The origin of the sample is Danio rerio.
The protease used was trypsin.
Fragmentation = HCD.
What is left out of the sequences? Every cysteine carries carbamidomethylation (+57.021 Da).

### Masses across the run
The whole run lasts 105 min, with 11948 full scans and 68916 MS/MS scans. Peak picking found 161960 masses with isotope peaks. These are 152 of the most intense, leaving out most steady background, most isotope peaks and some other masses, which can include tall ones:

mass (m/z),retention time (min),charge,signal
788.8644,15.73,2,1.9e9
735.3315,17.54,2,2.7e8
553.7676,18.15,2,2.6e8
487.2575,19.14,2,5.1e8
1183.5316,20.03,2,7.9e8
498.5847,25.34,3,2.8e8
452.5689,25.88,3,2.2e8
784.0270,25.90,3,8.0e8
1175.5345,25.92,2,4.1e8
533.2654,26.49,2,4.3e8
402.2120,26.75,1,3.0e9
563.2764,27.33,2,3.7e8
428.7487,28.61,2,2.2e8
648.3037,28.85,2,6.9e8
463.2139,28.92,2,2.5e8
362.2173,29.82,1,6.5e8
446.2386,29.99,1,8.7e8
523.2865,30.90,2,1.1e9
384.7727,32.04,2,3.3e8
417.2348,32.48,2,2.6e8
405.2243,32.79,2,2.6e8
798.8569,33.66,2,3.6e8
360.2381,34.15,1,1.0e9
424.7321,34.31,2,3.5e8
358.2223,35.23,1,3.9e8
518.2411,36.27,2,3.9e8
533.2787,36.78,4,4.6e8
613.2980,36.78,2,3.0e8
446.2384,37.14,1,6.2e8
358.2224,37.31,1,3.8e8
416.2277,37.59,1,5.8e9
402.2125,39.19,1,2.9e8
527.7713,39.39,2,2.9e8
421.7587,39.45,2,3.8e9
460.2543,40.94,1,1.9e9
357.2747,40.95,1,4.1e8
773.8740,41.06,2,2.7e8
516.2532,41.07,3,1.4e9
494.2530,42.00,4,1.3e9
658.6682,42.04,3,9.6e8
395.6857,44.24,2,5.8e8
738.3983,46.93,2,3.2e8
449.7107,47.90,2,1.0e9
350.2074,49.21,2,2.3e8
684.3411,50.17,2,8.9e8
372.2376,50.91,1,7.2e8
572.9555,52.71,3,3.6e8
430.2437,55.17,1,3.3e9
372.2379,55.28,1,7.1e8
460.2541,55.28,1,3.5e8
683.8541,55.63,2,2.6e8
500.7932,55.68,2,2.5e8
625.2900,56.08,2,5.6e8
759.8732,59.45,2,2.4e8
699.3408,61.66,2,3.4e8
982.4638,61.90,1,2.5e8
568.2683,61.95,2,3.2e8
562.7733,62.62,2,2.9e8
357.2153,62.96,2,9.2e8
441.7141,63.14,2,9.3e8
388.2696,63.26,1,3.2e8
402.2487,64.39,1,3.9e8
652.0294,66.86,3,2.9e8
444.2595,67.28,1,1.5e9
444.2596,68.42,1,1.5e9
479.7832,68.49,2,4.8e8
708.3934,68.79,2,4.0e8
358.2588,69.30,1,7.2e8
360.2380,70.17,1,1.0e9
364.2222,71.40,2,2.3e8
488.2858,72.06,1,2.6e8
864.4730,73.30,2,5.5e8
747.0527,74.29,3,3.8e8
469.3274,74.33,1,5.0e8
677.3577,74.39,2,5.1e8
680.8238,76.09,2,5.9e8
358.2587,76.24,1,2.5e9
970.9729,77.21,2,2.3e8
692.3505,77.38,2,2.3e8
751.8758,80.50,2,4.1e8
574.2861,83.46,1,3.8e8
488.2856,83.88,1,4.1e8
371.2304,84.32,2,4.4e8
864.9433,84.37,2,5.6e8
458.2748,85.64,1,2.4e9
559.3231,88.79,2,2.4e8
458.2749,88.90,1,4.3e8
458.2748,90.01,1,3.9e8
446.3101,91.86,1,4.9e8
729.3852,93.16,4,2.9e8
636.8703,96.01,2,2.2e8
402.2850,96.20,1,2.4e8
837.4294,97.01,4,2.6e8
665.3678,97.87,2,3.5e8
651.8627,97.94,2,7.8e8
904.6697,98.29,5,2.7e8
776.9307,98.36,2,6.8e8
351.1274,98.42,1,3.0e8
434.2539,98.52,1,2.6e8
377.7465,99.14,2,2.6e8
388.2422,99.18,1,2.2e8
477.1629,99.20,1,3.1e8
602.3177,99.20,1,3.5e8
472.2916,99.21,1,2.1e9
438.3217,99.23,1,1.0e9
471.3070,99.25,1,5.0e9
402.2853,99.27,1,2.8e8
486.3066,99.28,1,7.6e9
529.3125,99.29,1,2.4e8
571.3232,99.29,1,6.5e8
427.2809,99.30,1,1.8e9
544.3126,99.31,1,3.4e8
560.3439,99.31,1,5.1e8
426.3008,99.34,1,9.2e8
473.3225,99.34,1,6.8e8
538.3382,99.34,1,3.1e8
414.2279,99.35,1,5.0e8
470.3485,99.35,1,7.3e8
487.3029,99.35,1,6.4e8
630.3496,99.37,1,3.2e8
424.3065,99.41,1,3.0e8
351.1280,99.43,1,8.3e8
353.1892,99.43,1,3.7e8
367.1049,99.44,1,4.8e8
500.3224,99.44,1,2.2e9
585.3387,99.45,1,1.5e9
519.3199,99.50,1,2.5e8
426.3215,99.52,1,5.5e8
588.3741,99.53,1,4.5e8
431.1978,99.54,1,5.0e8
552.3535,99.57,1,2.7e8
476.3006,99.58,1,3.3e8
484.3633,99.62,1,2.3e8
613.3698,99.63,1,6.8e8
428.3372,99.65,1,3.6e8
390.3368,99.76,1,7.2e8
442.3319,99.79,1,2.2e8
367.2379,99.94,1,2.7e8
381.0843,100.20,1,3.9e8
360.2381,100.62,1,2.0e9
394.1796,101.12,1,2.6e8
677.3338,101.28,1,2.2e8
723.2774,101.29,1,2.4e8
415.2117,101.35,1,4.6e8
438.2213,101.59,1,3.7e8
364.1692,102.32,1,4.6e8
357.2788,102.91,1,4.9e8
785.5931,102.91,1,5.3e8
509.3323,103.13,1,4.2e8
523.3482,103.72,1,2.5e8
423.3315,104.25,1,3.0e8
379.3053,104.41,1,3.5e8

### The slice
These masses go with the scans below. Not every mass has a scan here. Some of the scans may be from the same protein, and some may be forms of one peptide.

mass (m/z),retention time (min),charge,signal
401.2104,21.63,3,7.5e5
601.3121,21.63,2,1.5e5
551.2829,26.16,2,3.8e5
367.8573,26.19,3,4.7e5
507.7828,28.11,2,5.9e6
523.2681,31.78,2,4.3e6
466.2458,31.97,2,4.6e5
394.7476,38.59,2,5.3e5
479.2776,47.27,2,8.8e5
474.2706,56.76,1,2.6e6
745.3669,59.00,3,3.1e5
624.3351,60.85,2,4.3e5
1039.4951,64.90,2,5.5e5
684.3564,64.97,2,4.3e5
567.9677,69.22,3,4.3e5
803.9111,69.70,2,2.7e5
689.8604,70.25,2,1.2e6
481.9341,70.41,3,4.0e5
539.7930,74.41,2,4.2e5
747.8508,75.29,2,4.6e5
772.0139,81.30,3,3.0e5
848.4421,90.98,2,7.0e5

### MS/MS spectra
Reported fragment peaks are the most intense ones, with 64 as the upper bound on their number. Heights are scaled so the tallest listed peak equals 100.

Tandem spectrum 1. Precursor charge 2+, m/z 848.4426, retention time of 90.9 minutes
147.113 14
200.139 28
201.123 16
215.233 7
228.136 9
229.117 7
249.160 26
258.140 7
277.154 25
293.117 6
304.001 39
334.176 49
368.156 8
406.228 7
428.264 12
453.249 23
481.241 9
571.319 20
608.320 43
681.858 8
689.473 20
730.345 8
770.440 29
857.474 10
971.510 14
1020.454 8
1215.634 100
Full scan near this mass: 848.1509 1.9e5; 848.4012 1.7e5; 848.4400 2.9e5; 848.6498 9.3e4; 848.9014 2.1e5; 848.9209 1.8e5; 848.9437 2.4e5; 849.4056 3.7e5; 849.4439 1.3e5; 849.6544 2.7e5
Annotation: 147.113 y1, 770.440 y7, 857.474 y8, 971.510 y9, 1215.634 y11, 608.320 y11++, 681.858 y12++, 277.154 b2, 334.176 b3, 481.241 b4, 249.160 a2, 453.249 a4, 200.139 int(QV-CO), 201.123 int(VE-CO), 228.136 int(QV), 229.117 int(VE)
Rank 1: LYGFPFNSPAQVVEK
Est. probability: 0.99
Protein: Dynein light intermediate chain (dync1li1, Q1LUM9)

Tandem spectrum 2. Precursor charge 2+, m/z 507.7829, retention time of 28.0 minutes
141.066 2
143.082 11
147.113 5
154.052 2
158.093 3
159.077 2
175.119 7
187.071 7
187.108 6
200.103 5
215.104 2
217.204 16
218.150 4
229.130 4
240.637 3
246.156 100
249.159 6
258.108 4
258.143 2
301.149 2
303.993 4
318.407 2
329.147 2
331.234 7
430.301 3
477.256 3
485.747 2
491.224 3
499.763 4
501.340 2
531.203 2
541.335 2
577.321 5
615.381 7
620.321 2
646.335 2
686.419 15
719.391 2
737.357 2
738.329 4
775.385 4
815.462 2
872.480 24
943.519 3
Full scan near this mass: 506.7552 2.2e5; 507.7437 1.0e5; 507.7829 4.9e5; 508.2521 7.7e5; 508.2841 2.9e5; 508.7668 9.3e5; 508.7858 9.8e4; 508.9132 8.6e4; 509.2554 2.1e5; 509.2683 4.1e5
Annotation: 147.113 y1, 218.150 y2, 331.234 y3, 430.301 y4, 501.340 y5, 615.381 y6, 686.419 y7, 815.462 y8, 872.480 y9, 943.519 y10, 143.082 b2, 200.103 b3, 329.147 b4, 301.149 a4, 258.108 int(AGE)
Rank 1: AAGEANAVLAK
Est. probability: 0.99
Protein: Stomatin-like protein 2, mitochondrial (stoml2, Q7SY50)

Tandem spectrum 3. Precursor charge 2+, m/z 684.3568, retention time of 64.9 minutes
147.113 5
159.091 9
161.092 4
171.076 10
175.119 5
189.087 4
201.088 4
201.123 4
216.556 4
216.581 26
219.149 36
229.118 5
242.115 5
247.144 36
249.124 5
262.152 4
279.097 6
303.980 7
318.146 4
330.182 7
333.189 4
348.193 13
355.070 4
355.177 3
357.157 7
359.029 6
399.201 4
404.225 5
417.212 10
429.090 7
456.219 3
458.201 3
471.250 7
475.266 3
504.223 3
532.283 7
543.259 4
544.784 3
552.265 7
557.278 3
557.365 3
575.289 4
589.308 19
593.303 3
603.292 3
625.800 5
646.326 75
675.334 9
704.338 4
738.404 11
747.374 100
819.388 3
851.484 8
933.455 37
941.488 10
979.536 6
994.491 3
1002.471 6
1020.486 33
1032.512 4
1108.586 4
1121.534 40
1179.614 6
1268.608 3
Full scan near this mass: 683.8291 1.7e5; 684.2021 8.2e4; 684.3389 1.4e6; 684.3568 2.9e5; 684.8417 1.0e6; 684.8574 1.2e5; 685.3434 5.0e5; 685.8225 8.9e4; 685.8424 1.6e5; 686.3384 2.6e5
Annotation: 147.113 y1, 738.404 y6, 851.484 y7, 979.536 y8, 1108.586 y9, 1179.614 y10, 189.087 b2, 171.076 b2-H2O, 242.115 b3-H2O, 161.092 a2
Rank 1: STAEQITFETLK
Est. probability: 0.90
Protein: a variant or close relative of Protein EFR3 homolog B (efr3b, Q5SPP5)
Probably mixed in: VFTSWTGGGAAASR/2 at m/z 684.34, with 175.119 y1, 247.144 b2, 262.152 y2, 333.189 y3, 348.193 b3, 404.225 y4, 532.283 y6, 589.308 y7, 646.326 y8, 747.374 y9, 933.455 y10, 1020.486 y11, 1121.534 y12

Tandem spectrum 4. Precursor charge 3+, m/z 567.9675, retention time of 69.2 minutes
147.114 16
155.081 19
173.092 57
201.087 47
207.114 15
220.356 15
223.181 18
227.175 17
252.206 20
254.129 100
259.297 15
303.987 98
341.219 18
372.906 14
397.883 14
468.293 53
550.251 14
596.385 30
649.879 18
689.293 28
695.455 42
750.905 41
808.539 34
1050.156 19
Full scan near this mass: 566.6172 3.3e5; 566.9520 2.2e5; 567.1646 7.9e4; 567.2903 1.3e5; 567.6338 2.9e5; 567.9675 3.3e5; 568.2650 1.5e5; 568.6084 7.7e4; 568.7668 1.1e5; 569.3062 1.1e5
Annotation: 468.293 y4, 596.385 y5, 695.455 y6, 808.539 y7, 649.879 y11++, 750.905 y13++, 201.087 b2, 173.092 a2
Rank 1: AEDSFEDVIVKPPVR via the M+1 peak
Est. probability: 0.90
Protein: Dynein light intermediate chain (dync1li1, Q1LUM9)

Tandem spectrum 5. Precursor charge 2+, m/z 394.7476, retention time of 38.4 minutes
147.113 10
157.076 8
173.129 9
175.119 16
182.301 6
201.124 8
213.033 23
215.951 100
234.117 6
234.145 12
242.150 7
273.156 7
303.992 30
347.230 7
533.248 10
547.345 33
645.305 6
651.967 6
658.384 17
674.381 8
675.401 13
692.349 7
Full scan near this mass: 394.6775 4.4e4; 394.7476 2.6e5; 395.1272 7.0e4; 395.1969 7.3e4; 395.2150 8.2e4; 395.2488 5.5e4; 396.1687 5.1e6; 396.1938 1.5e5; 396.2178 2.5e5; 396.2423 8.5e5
Annotation: 147.113 y1, 234.145 y2, 347.230 y3, 547.345 y5, 675.401 y6, 242.150 b2, 658.384 y6-NH3
Rank 1: LQSLLSK
Est. probability: 0.90
Protein: Dynein light intermediate chain (dync1li1, Q1LUM9)

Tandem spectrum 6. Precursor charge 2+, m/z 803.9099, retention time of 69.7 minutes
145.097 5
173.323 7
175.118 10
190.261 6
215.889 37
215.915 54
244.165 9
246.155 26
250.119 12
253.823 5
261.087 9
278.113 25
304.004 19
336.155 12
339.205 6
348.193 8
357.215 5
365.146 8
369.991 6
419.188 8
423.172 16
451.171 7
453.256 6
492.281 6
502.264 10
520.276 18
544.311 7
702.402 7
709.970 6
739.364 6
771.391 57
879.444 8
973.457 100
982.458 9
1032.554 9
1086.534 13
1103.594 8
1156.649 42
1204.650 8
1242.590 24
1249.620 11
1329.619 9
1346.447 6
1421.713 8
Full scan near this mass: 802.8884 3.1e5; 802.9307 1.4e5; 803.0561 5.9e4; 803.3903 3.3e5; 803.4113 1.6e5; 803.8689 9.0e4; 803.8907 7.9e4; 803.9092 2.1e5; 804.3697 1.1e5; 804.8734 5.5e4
Annotation: 175.118 y1, 419.188 y3, 973.457 y8, 1086.534 y9, 1249.620 y10, 1421.713 y12, 357.215 b4, 520.276 b5, 339.205 b4-H2O, 502.264 b5-H2O, 492.281 a5, 336.155 int(TAY), 348.193 int(AYI)
Rank 1: LATAYIPQITDEDR via the M+1 peak
Est. probability: 0.85
Protein: a variant or close relative of Protein EFR3 homolog B (efr3b, Q5SPP5)

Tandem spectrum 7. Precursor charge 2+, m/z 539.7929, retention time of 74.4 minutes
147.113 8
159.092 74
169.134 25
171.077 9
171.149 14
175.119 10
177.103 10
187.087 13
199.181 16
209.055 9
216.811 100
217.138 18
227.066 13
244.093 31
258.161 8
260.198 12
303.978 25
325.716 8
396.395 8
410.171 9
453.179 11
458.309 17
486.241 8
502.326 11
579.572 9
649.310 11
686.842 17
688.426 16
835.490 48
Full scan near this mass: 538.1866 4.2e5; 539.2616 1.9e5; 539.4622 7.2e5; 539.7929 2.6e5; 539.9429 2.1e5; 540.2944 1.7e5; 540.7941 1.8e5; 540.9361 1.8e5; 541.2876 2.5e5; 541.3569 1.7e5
Annotation: 147.113 y1, 260.198 y2, 502.326 y4, 688.426 y6, 835.490 y7, 244.093 b2, 227.066 b2-NH3
Rank 1: DQFSVELLK
Est. probability: 0.90
Protein: Large ribosomal subunit protein mL39 (mrpl39, Q7T3F9)

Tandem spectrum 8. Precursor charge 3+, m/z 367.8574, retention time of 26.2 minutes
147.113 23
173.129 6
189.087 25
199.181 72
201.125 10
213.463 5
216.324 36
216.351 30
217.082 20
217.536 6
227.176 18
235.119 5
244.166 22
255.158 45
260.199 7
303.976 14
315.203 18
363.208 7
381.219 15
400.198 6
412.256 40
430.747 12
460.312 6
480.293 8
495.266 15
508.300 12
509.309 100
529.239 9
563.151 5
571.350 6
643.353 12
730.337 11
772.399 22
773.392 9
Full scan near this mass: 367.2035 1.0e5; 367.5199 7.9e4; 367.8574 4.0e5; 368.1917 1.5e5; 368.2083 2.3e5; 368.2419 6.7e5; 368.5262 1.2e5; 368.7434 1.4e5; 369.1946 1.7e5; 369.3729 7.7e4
Annotation: 147.113 y1, 244.166 y2, 480.293 y4, 643.353 y5, 772.399 y6, 201.125 b2, 173.129 a2
Rank 1: LSEEYVHPK
Est. probability: 0.99
Protein: Vang-like protein 1 isoform X1 (vangl1, A0AC58GDT3)

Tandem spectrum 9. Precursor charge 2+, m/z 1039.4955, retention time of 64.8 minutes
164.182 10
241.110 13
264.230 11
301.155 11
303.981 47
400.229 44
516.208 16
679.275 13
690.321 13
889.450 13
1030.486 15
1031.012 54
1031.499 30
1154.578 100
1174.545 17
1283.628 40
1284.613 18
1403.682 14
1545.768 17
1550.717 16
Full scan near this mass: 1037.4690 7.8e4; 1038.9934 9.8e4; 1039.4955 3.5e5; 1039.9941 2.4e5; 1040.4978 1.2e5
Annotation: 400.229 y3, 1154.578 y11, 1283.628 y12, 1545.768 y14, 516.208 b4-NH3, 679.275 b5-NH3, 1030.486 precursor-H2O++
Rank 1: QFQEYVEPGSDLDAVPQR
Est. probability: 0.60
Protein: Dynein light intermediate chain (dync1li1, Q1LUM9), if the peptide is right

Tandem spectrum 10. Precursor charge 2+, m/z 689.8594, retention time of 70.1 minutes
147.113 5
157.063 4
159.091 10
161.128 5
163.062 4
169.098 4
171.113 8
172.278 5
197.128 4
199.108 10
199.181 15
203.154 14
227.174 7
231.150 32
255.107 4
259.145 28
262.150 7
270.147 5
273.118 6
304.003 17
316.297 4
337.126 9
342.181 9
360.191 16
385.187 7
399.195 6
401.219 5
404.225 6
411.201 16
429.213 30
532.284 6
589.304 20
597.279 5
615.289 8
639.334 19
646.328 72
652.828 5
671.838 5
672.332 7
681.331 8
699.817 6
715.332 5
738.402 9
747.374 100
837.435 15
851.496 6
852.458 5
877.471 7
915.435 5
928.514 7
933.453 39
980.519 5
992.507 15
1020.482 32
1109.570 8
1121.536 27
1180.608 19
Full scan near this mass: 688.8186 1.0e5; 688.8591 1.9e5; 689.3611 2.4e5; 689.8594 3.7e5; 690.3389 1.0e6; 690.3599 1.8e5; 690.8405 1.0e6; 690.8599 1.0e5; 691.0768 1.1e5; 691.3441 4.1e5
Annotation: 147.113 y1, 738.402 y6, 1109.570 y9, 1180.608 y10, 639.334 y11++, 199.108 b2, 270.147 b3, 171.113 a2
Rank 1: TPAEEITFETLK
Est. probability: 0.90
Protein: Protein EFR3 homolog B (efr3b, Q5SPP5)

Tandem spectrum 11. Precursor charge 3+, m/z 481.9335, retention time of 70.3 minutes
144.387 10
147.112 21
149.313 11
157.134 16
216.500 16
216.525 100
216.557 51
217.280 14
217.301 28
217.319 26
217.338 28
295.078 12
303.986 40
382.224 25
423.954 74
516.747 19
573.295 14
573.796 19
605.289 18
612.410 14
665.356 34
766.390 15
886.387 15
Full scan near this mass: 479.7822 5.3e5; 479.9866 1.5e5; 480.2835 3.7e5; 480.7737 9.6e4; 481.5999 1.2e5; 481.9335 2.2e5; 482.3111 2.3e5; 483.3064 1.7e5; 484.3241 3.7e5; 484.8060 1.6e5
Annotation: 147.112 y1, 766.390 y6, 516.747 y8++, 573.295 y9++, 665.356 y11++, 157.134 a2, 573.796 y9++ isotope
Rank 1: IAILHENFQMVK via the M+1 peak
Est. probability: 0.90
Protein: Dynein light intermediate chain (dync1li1, Q1LUM9)

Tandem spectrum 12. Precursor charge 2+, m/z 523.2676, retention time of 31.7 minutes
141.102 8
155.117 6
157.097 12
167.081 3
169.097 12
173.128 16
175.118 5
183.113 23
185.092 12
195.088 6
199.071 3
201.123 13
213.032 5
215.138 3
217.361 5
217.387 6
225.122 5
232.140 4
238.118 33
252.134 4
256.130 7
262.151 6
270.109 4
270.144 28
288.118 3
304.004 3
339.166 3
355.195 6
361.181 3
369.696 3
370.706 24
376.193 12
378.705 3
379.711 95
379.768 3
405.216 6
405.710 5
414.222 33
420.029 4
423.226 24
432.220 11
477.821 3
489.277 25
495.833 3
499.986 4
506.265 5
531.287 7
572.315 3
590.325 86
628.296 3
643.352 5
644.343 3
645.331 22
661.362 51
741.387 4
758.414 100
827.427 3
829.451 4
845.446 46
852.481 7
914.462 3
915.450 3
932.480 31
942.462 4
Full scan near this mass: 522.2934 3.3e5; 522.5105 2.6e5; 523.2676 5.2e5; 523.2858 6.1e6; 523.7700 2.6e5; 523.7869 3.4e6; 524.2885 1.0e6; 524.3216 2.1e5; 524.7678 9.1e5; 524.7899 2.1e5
Annotation: 175.118 y1, 232.140 y2, 361.181 y3, 432.220 y4, 531.287 y5, 645.331 y6, 758.414 y7, 379.711 y7++, 829.451 y8, 288.118 b3, 741.387 y7-NH3, 370.706 y7-H2O++, 199.071 b2-H2O, 270.109 b3-H2O
Rank 1: ESAINVAEGR
Est. probability: 0.99
Protein: Stomatin-like protein 2, mitochondrial (stoml2, Q7SY50)
Probably mixed in: LSSPATLNSR/2 at m/z 523.29, with 201.123 b2, 262.151 y2, 376.193 y3, 489.277 y4, 590.325 y5, 661.362 y6, 845.446 y8, 932.480 y9

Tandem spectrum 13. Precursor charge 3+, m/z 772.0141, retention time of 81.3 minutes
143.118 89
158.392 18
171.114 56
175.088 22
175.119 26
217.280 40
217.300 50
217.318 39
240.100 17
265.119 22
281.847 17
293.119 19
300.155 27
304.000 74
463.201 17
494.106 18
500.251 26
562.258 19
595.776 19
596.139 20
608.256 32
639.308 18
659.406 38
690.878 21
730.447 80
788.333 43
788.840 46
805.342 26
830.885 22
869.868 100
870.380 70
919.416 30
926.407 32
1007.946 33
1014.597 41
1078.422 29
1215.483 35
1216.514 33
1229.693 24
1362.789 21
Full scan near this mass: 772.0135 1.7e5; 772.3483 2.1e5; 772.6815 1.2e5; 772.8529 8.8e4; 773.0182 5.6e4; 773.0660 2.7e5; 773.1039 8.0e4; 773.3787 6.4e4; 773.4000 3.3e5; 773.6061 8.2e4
Annotation: 175.119 y1, 1078.422 y9, 1215.483 y10, 608.256 y10++, 788.333 y13++, 869.868 y14++, 926.407 y15++, 1007.946 y16++, 171.114 b2, 300.155 b3, 143.118 a2, 788.840 y13++ isotope
Rank 1: GLEYLYFNVHDDDIDDQSR
Est. probability: 0.90
Protein: Dynein light intermediate chain (dync1li1, Q1LUM9)

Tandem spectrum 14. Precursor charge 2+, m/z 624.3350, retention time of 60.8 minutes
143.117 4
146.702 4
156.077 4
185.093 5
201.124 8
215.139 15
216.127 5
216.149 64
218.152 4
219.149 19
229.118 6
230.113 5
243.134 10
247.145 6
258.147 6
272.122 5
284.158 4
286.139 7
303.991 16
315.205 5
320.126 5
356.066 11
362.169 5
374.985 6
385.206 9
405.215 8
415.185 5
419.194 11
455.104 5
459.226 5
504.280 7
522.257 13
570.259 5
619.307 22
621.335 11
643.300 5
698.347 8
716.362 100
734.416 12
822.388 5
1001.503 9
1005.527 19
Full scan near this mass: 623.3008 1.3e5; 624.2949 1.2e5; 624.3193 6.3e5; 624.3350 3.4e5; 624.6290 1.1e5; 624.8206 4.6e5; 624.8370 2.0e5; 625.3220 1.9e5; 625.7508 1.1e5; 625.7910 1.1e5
Annotation: 218.152 y2, 621.335 y5, 734.416 y6, 1005.527 y9, 243.134 b2, 415.185 b4, 201.124 y2-NH3, 215.139 a2
Rank 1: LEGDVLFQQAK
Est. probability: 0.99
Protein: Protein EFR3 homolog B (efr3b, Q5SPP5)
Probably mixed in: VFDGIPPPYDK/2 at m/z 624.32, with 247.145 b2, 362.169 b3, 419.194 b4, 522.257 y4, 619.307 y5, 716.362 y6

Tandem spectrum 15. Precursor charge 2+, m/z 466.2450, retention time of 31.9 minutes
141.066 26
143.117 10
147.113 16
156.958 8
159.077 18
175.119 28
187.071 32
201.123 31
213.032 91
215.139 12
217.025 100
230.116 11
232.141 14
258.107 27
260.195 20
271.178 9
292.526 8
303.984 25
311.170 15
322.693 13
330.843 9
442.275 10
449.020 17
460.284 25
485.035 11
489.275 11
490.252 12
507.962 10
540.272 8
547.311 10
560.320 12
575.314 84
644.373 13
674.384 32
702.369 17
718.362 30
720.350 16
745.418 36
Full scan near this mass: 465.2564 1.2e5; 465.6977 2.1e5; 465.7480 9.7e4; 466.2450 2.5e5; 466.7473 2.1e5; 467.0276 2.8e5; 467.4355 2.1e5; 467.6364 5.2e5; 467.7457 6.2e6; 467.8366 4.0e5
Annotation: 175.119 y1, 460.284 y4, 575.314 y5, 674.384 y6, 745.418 y7, 187.071 b2, 258.107 b3, 442.275 y4-H2O, 159.077 a2, 230.116 a3
Rank 1: ADAVDSVVR
Est. probability: 0.90
Protein: Staphylococcal nuclease domain-containing protein 1 (snd1, Q7ZT42)

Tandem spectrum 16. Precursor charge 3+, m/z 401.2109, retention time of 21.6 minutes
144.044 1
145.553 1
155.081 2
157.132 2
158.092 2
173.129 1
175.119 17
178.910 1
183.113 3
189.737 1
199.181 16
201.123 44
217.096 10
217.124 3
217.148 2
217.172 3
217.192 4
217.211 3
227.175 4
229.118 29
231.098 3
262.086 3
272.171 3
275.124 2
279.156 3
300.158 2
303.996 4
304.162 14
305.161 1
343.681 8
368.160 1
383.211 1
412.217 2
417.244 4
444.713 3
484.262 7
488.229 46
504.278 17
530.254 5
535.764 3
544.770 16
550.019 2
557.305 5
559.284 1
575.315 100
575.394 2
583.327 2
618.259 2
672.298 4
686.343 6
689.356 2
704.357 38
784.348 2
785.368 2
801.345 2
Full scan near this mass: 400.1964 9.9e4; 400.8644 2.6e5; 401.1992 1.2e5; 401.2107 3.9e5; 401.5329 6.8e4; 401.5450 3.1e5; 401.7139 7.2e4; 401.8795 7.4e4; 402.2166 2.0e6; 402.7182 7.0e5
Annotation: 175.119 y1, 304.162 y2, 530.254 y4, 343.681 y5++, 444.713 y7++, 488.229 y8++, 544.770 y9++, 227.175 b2, 158.092 y1-NH3, 535.764 y9-H2O++, 199.181 a2
Rank 1: LLSSDRPEER
Est. probability: 0.99
Protein: A-kinase anchor protein 9 isoform X1 (akap9, A0AC58HZH7)

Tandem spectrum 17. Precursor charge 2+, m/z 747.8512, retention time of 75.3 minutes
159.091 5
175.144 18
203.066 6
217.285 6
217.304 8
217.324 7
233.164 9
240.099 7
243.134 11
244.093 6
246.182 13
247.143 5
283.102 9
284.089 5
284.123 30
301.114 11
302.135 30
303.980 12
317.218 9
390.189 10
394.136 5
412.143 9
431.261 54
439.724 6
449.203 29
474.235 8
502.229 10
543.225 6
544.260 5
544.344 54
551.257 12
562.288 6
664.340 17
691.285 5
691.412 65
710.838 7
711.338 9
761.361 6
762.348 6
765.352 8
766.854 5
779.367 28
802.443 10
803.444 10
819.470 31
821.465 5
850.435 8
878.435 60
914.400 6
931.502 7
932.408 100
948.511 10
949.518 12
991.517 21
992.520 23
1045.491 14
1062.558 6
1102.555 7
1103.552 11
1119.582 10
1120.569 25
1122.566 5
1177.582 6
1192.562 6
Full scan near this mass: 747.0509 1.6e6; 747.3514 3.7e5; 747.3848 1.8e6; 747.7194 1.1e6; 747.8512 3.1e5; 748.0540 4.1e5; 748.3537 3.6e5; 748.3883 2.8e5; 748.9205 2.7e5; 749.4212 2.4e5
Annotation: 932.408 y8, 1045.491 y9, 1192.562 y10, 203.066 b2, 302.135 b3, 449.203 b4, 562.288 b5, 914.400 y8-H2O, 284.123 b3-H2O, 159.091 imm W
Rank 1: DSVFIPSGWDNEK via the M+1 peak
Est. probability: 0.75
Protein: Dynein light intermediate chain (dync1li1, Q1LUM9), if the peptide is right

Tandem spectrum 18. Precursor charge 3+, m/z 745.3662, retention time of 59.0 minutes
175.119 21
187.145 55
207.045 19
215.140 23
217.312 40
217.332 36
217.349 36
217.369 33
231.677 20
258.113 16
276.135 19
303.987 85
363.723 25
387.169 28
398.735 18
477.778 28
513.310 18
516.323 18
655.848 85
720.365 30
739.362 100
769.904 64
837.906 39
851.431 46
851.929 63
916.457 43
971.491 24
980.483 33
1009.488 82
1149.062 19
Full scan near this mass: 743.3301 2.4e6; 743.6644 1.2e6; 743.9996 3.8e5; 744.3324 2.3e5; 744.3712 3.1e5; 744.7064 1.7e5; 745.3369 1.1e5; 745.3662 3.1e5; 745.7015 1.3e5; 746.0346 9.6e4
Annotation: 175.119 y1, 363.723 y6++, 477.778 y8++, 655.848 y12++, 720.365 y13++, 769.904 y14++, 851.431 y15++, 276.135 b2, 387.169 b3-NH3, 739.362 precursor-H2O+++, 851.929 y15++ isotope
Rank 1: QFQEYVEPGSDLDAVPQRR
Est. probability: 0.90
Protein: Dynein light intermediate chain (dync1li1, Q1LUM9)

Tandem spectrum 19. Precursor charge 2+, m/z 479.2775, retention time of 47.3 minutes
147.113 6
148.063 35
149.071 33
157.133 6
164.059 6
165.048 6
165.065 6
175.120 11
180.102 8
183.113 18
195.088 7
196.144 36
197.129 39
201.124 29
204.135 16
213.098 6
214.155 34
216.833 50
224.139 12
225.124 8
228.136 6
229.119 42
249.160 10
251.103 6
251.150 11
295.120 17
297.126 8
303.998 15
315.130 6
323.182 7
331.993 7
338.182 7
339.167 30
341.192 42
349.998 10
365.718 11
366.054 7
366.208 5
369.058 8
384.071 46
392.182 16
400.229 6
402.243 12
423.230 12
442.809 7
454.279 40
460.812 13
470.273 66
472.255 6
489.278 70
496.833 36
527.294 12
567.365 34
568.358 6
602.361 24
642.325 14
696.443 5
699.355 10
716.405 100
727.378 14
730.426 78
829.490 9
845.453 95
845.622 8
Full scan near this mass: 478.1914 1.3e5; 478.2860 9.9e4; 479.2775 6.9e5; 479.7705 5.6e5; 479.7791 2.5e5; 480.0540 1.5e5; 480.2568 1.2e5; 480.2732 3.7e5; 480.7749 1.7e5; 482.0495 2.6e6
Annotation: 175.120 y1, 402.243 y3, 489.278 y4, 602.361 y5, 716.405 y6, 829.490 y7, 472.255 y4-NH3, 224.139 b2-H2O, 225.124 b2-NH3, 338.182 b3-H2O, 339.167 b3-NH3, 214.155 a2, 470.273 precursor-H2O++
Rank 1: QINLSNIR
Est. probability: 0.95
Protein: Staphylococcal nuclease domain-containing protein 1 (snd1, Q7ZT42)

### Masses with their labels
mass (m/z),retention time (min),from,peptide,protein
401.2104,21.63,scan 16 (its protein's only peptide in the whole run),LLSSDRPEER,akap9 (rests on one peptide)
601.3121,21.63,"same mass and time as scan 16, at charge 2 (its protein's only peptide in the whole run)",LLSSDRPEER,akap9 (rests on one peptide)
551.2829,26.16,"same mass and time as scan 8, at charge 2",LSEEYVHPK,vangl1
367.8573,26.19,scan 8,LSEEYVHPK,vangl1
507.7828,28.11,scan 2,AAGEANAVLAK,stoml2
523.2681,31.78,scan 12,ESAINVAEGR,stoml2
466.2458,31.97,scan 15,ADAVDSVVR,snd1
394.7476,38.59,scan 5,LQSLLSK,dync1li1
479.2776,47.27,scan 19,QINLSNIR,snd1
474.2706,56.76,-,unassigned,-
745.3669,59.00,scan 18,QFQEYVEPGSDLDAVPQRR,dync1li1
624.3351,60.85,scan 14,LEGDVLFQQAK,efr3b
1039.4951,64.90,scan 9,QFQEYVEPGSDLDAVPQR (uncertain),"dync1li1, if the peptide is right"
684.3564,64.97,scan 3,STAEQITFETLK,a variant or close relative of efr3b
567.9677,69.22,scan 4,AEDSFEDVIVKPPVR via the M+1 peak,dync1li1
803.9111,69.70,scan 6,LATAYIPQITDEDR via the M+1 peak,a variant or close relative of efr3b
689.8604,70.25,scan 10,TPAEEITFETLK,efr3b
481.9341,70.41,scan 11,IAILHENFQMVK via the M+1 peak,dync1li1
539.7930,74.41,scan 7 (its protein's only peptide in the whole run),DQFSVELLK,mrpl39 (rests on one peptide)
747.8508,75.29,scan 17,DSVFIPSGWDNEK via the M+1 peak (uncertain),"dync1li1, if the peptide is right"
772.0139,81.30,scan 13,GLEYLYFNVHDDDIDDQSR,dync1li1
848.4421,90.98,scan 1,LYGFPFNSPAQVVEK,dync1li1

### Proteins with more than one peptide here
- Scans 1, 4, 5, 11, 13 and 18: 6 peptides of Dynein light intermediate chain (dync1li1, Q1LUM9). These scans cover residues 84-102, 179-197, 287-301, 316-342 and 362-368 of its 501 residues. Scans 9 and 17 may belong here too.
- Scans 2 and 12: 2 peptides of Stomatin-like protein 2, mitochondrial (stoml2, Q7SY50). These scans cover residues 217-226 and 245-255 of its 355 residues.
- Scans 3, 6, 10 and 14: 4 peptides of Protein EFR3 homolog B (efr3b, Q5SPP5) or of its close relatives.
- Scans 15 and 19: 2 peptides of Staphylococcal nuclease domain-containing protein 1 (snd1, Q7ZT42). These scans cover residues 48-55 and 814-822 of its 897 residues.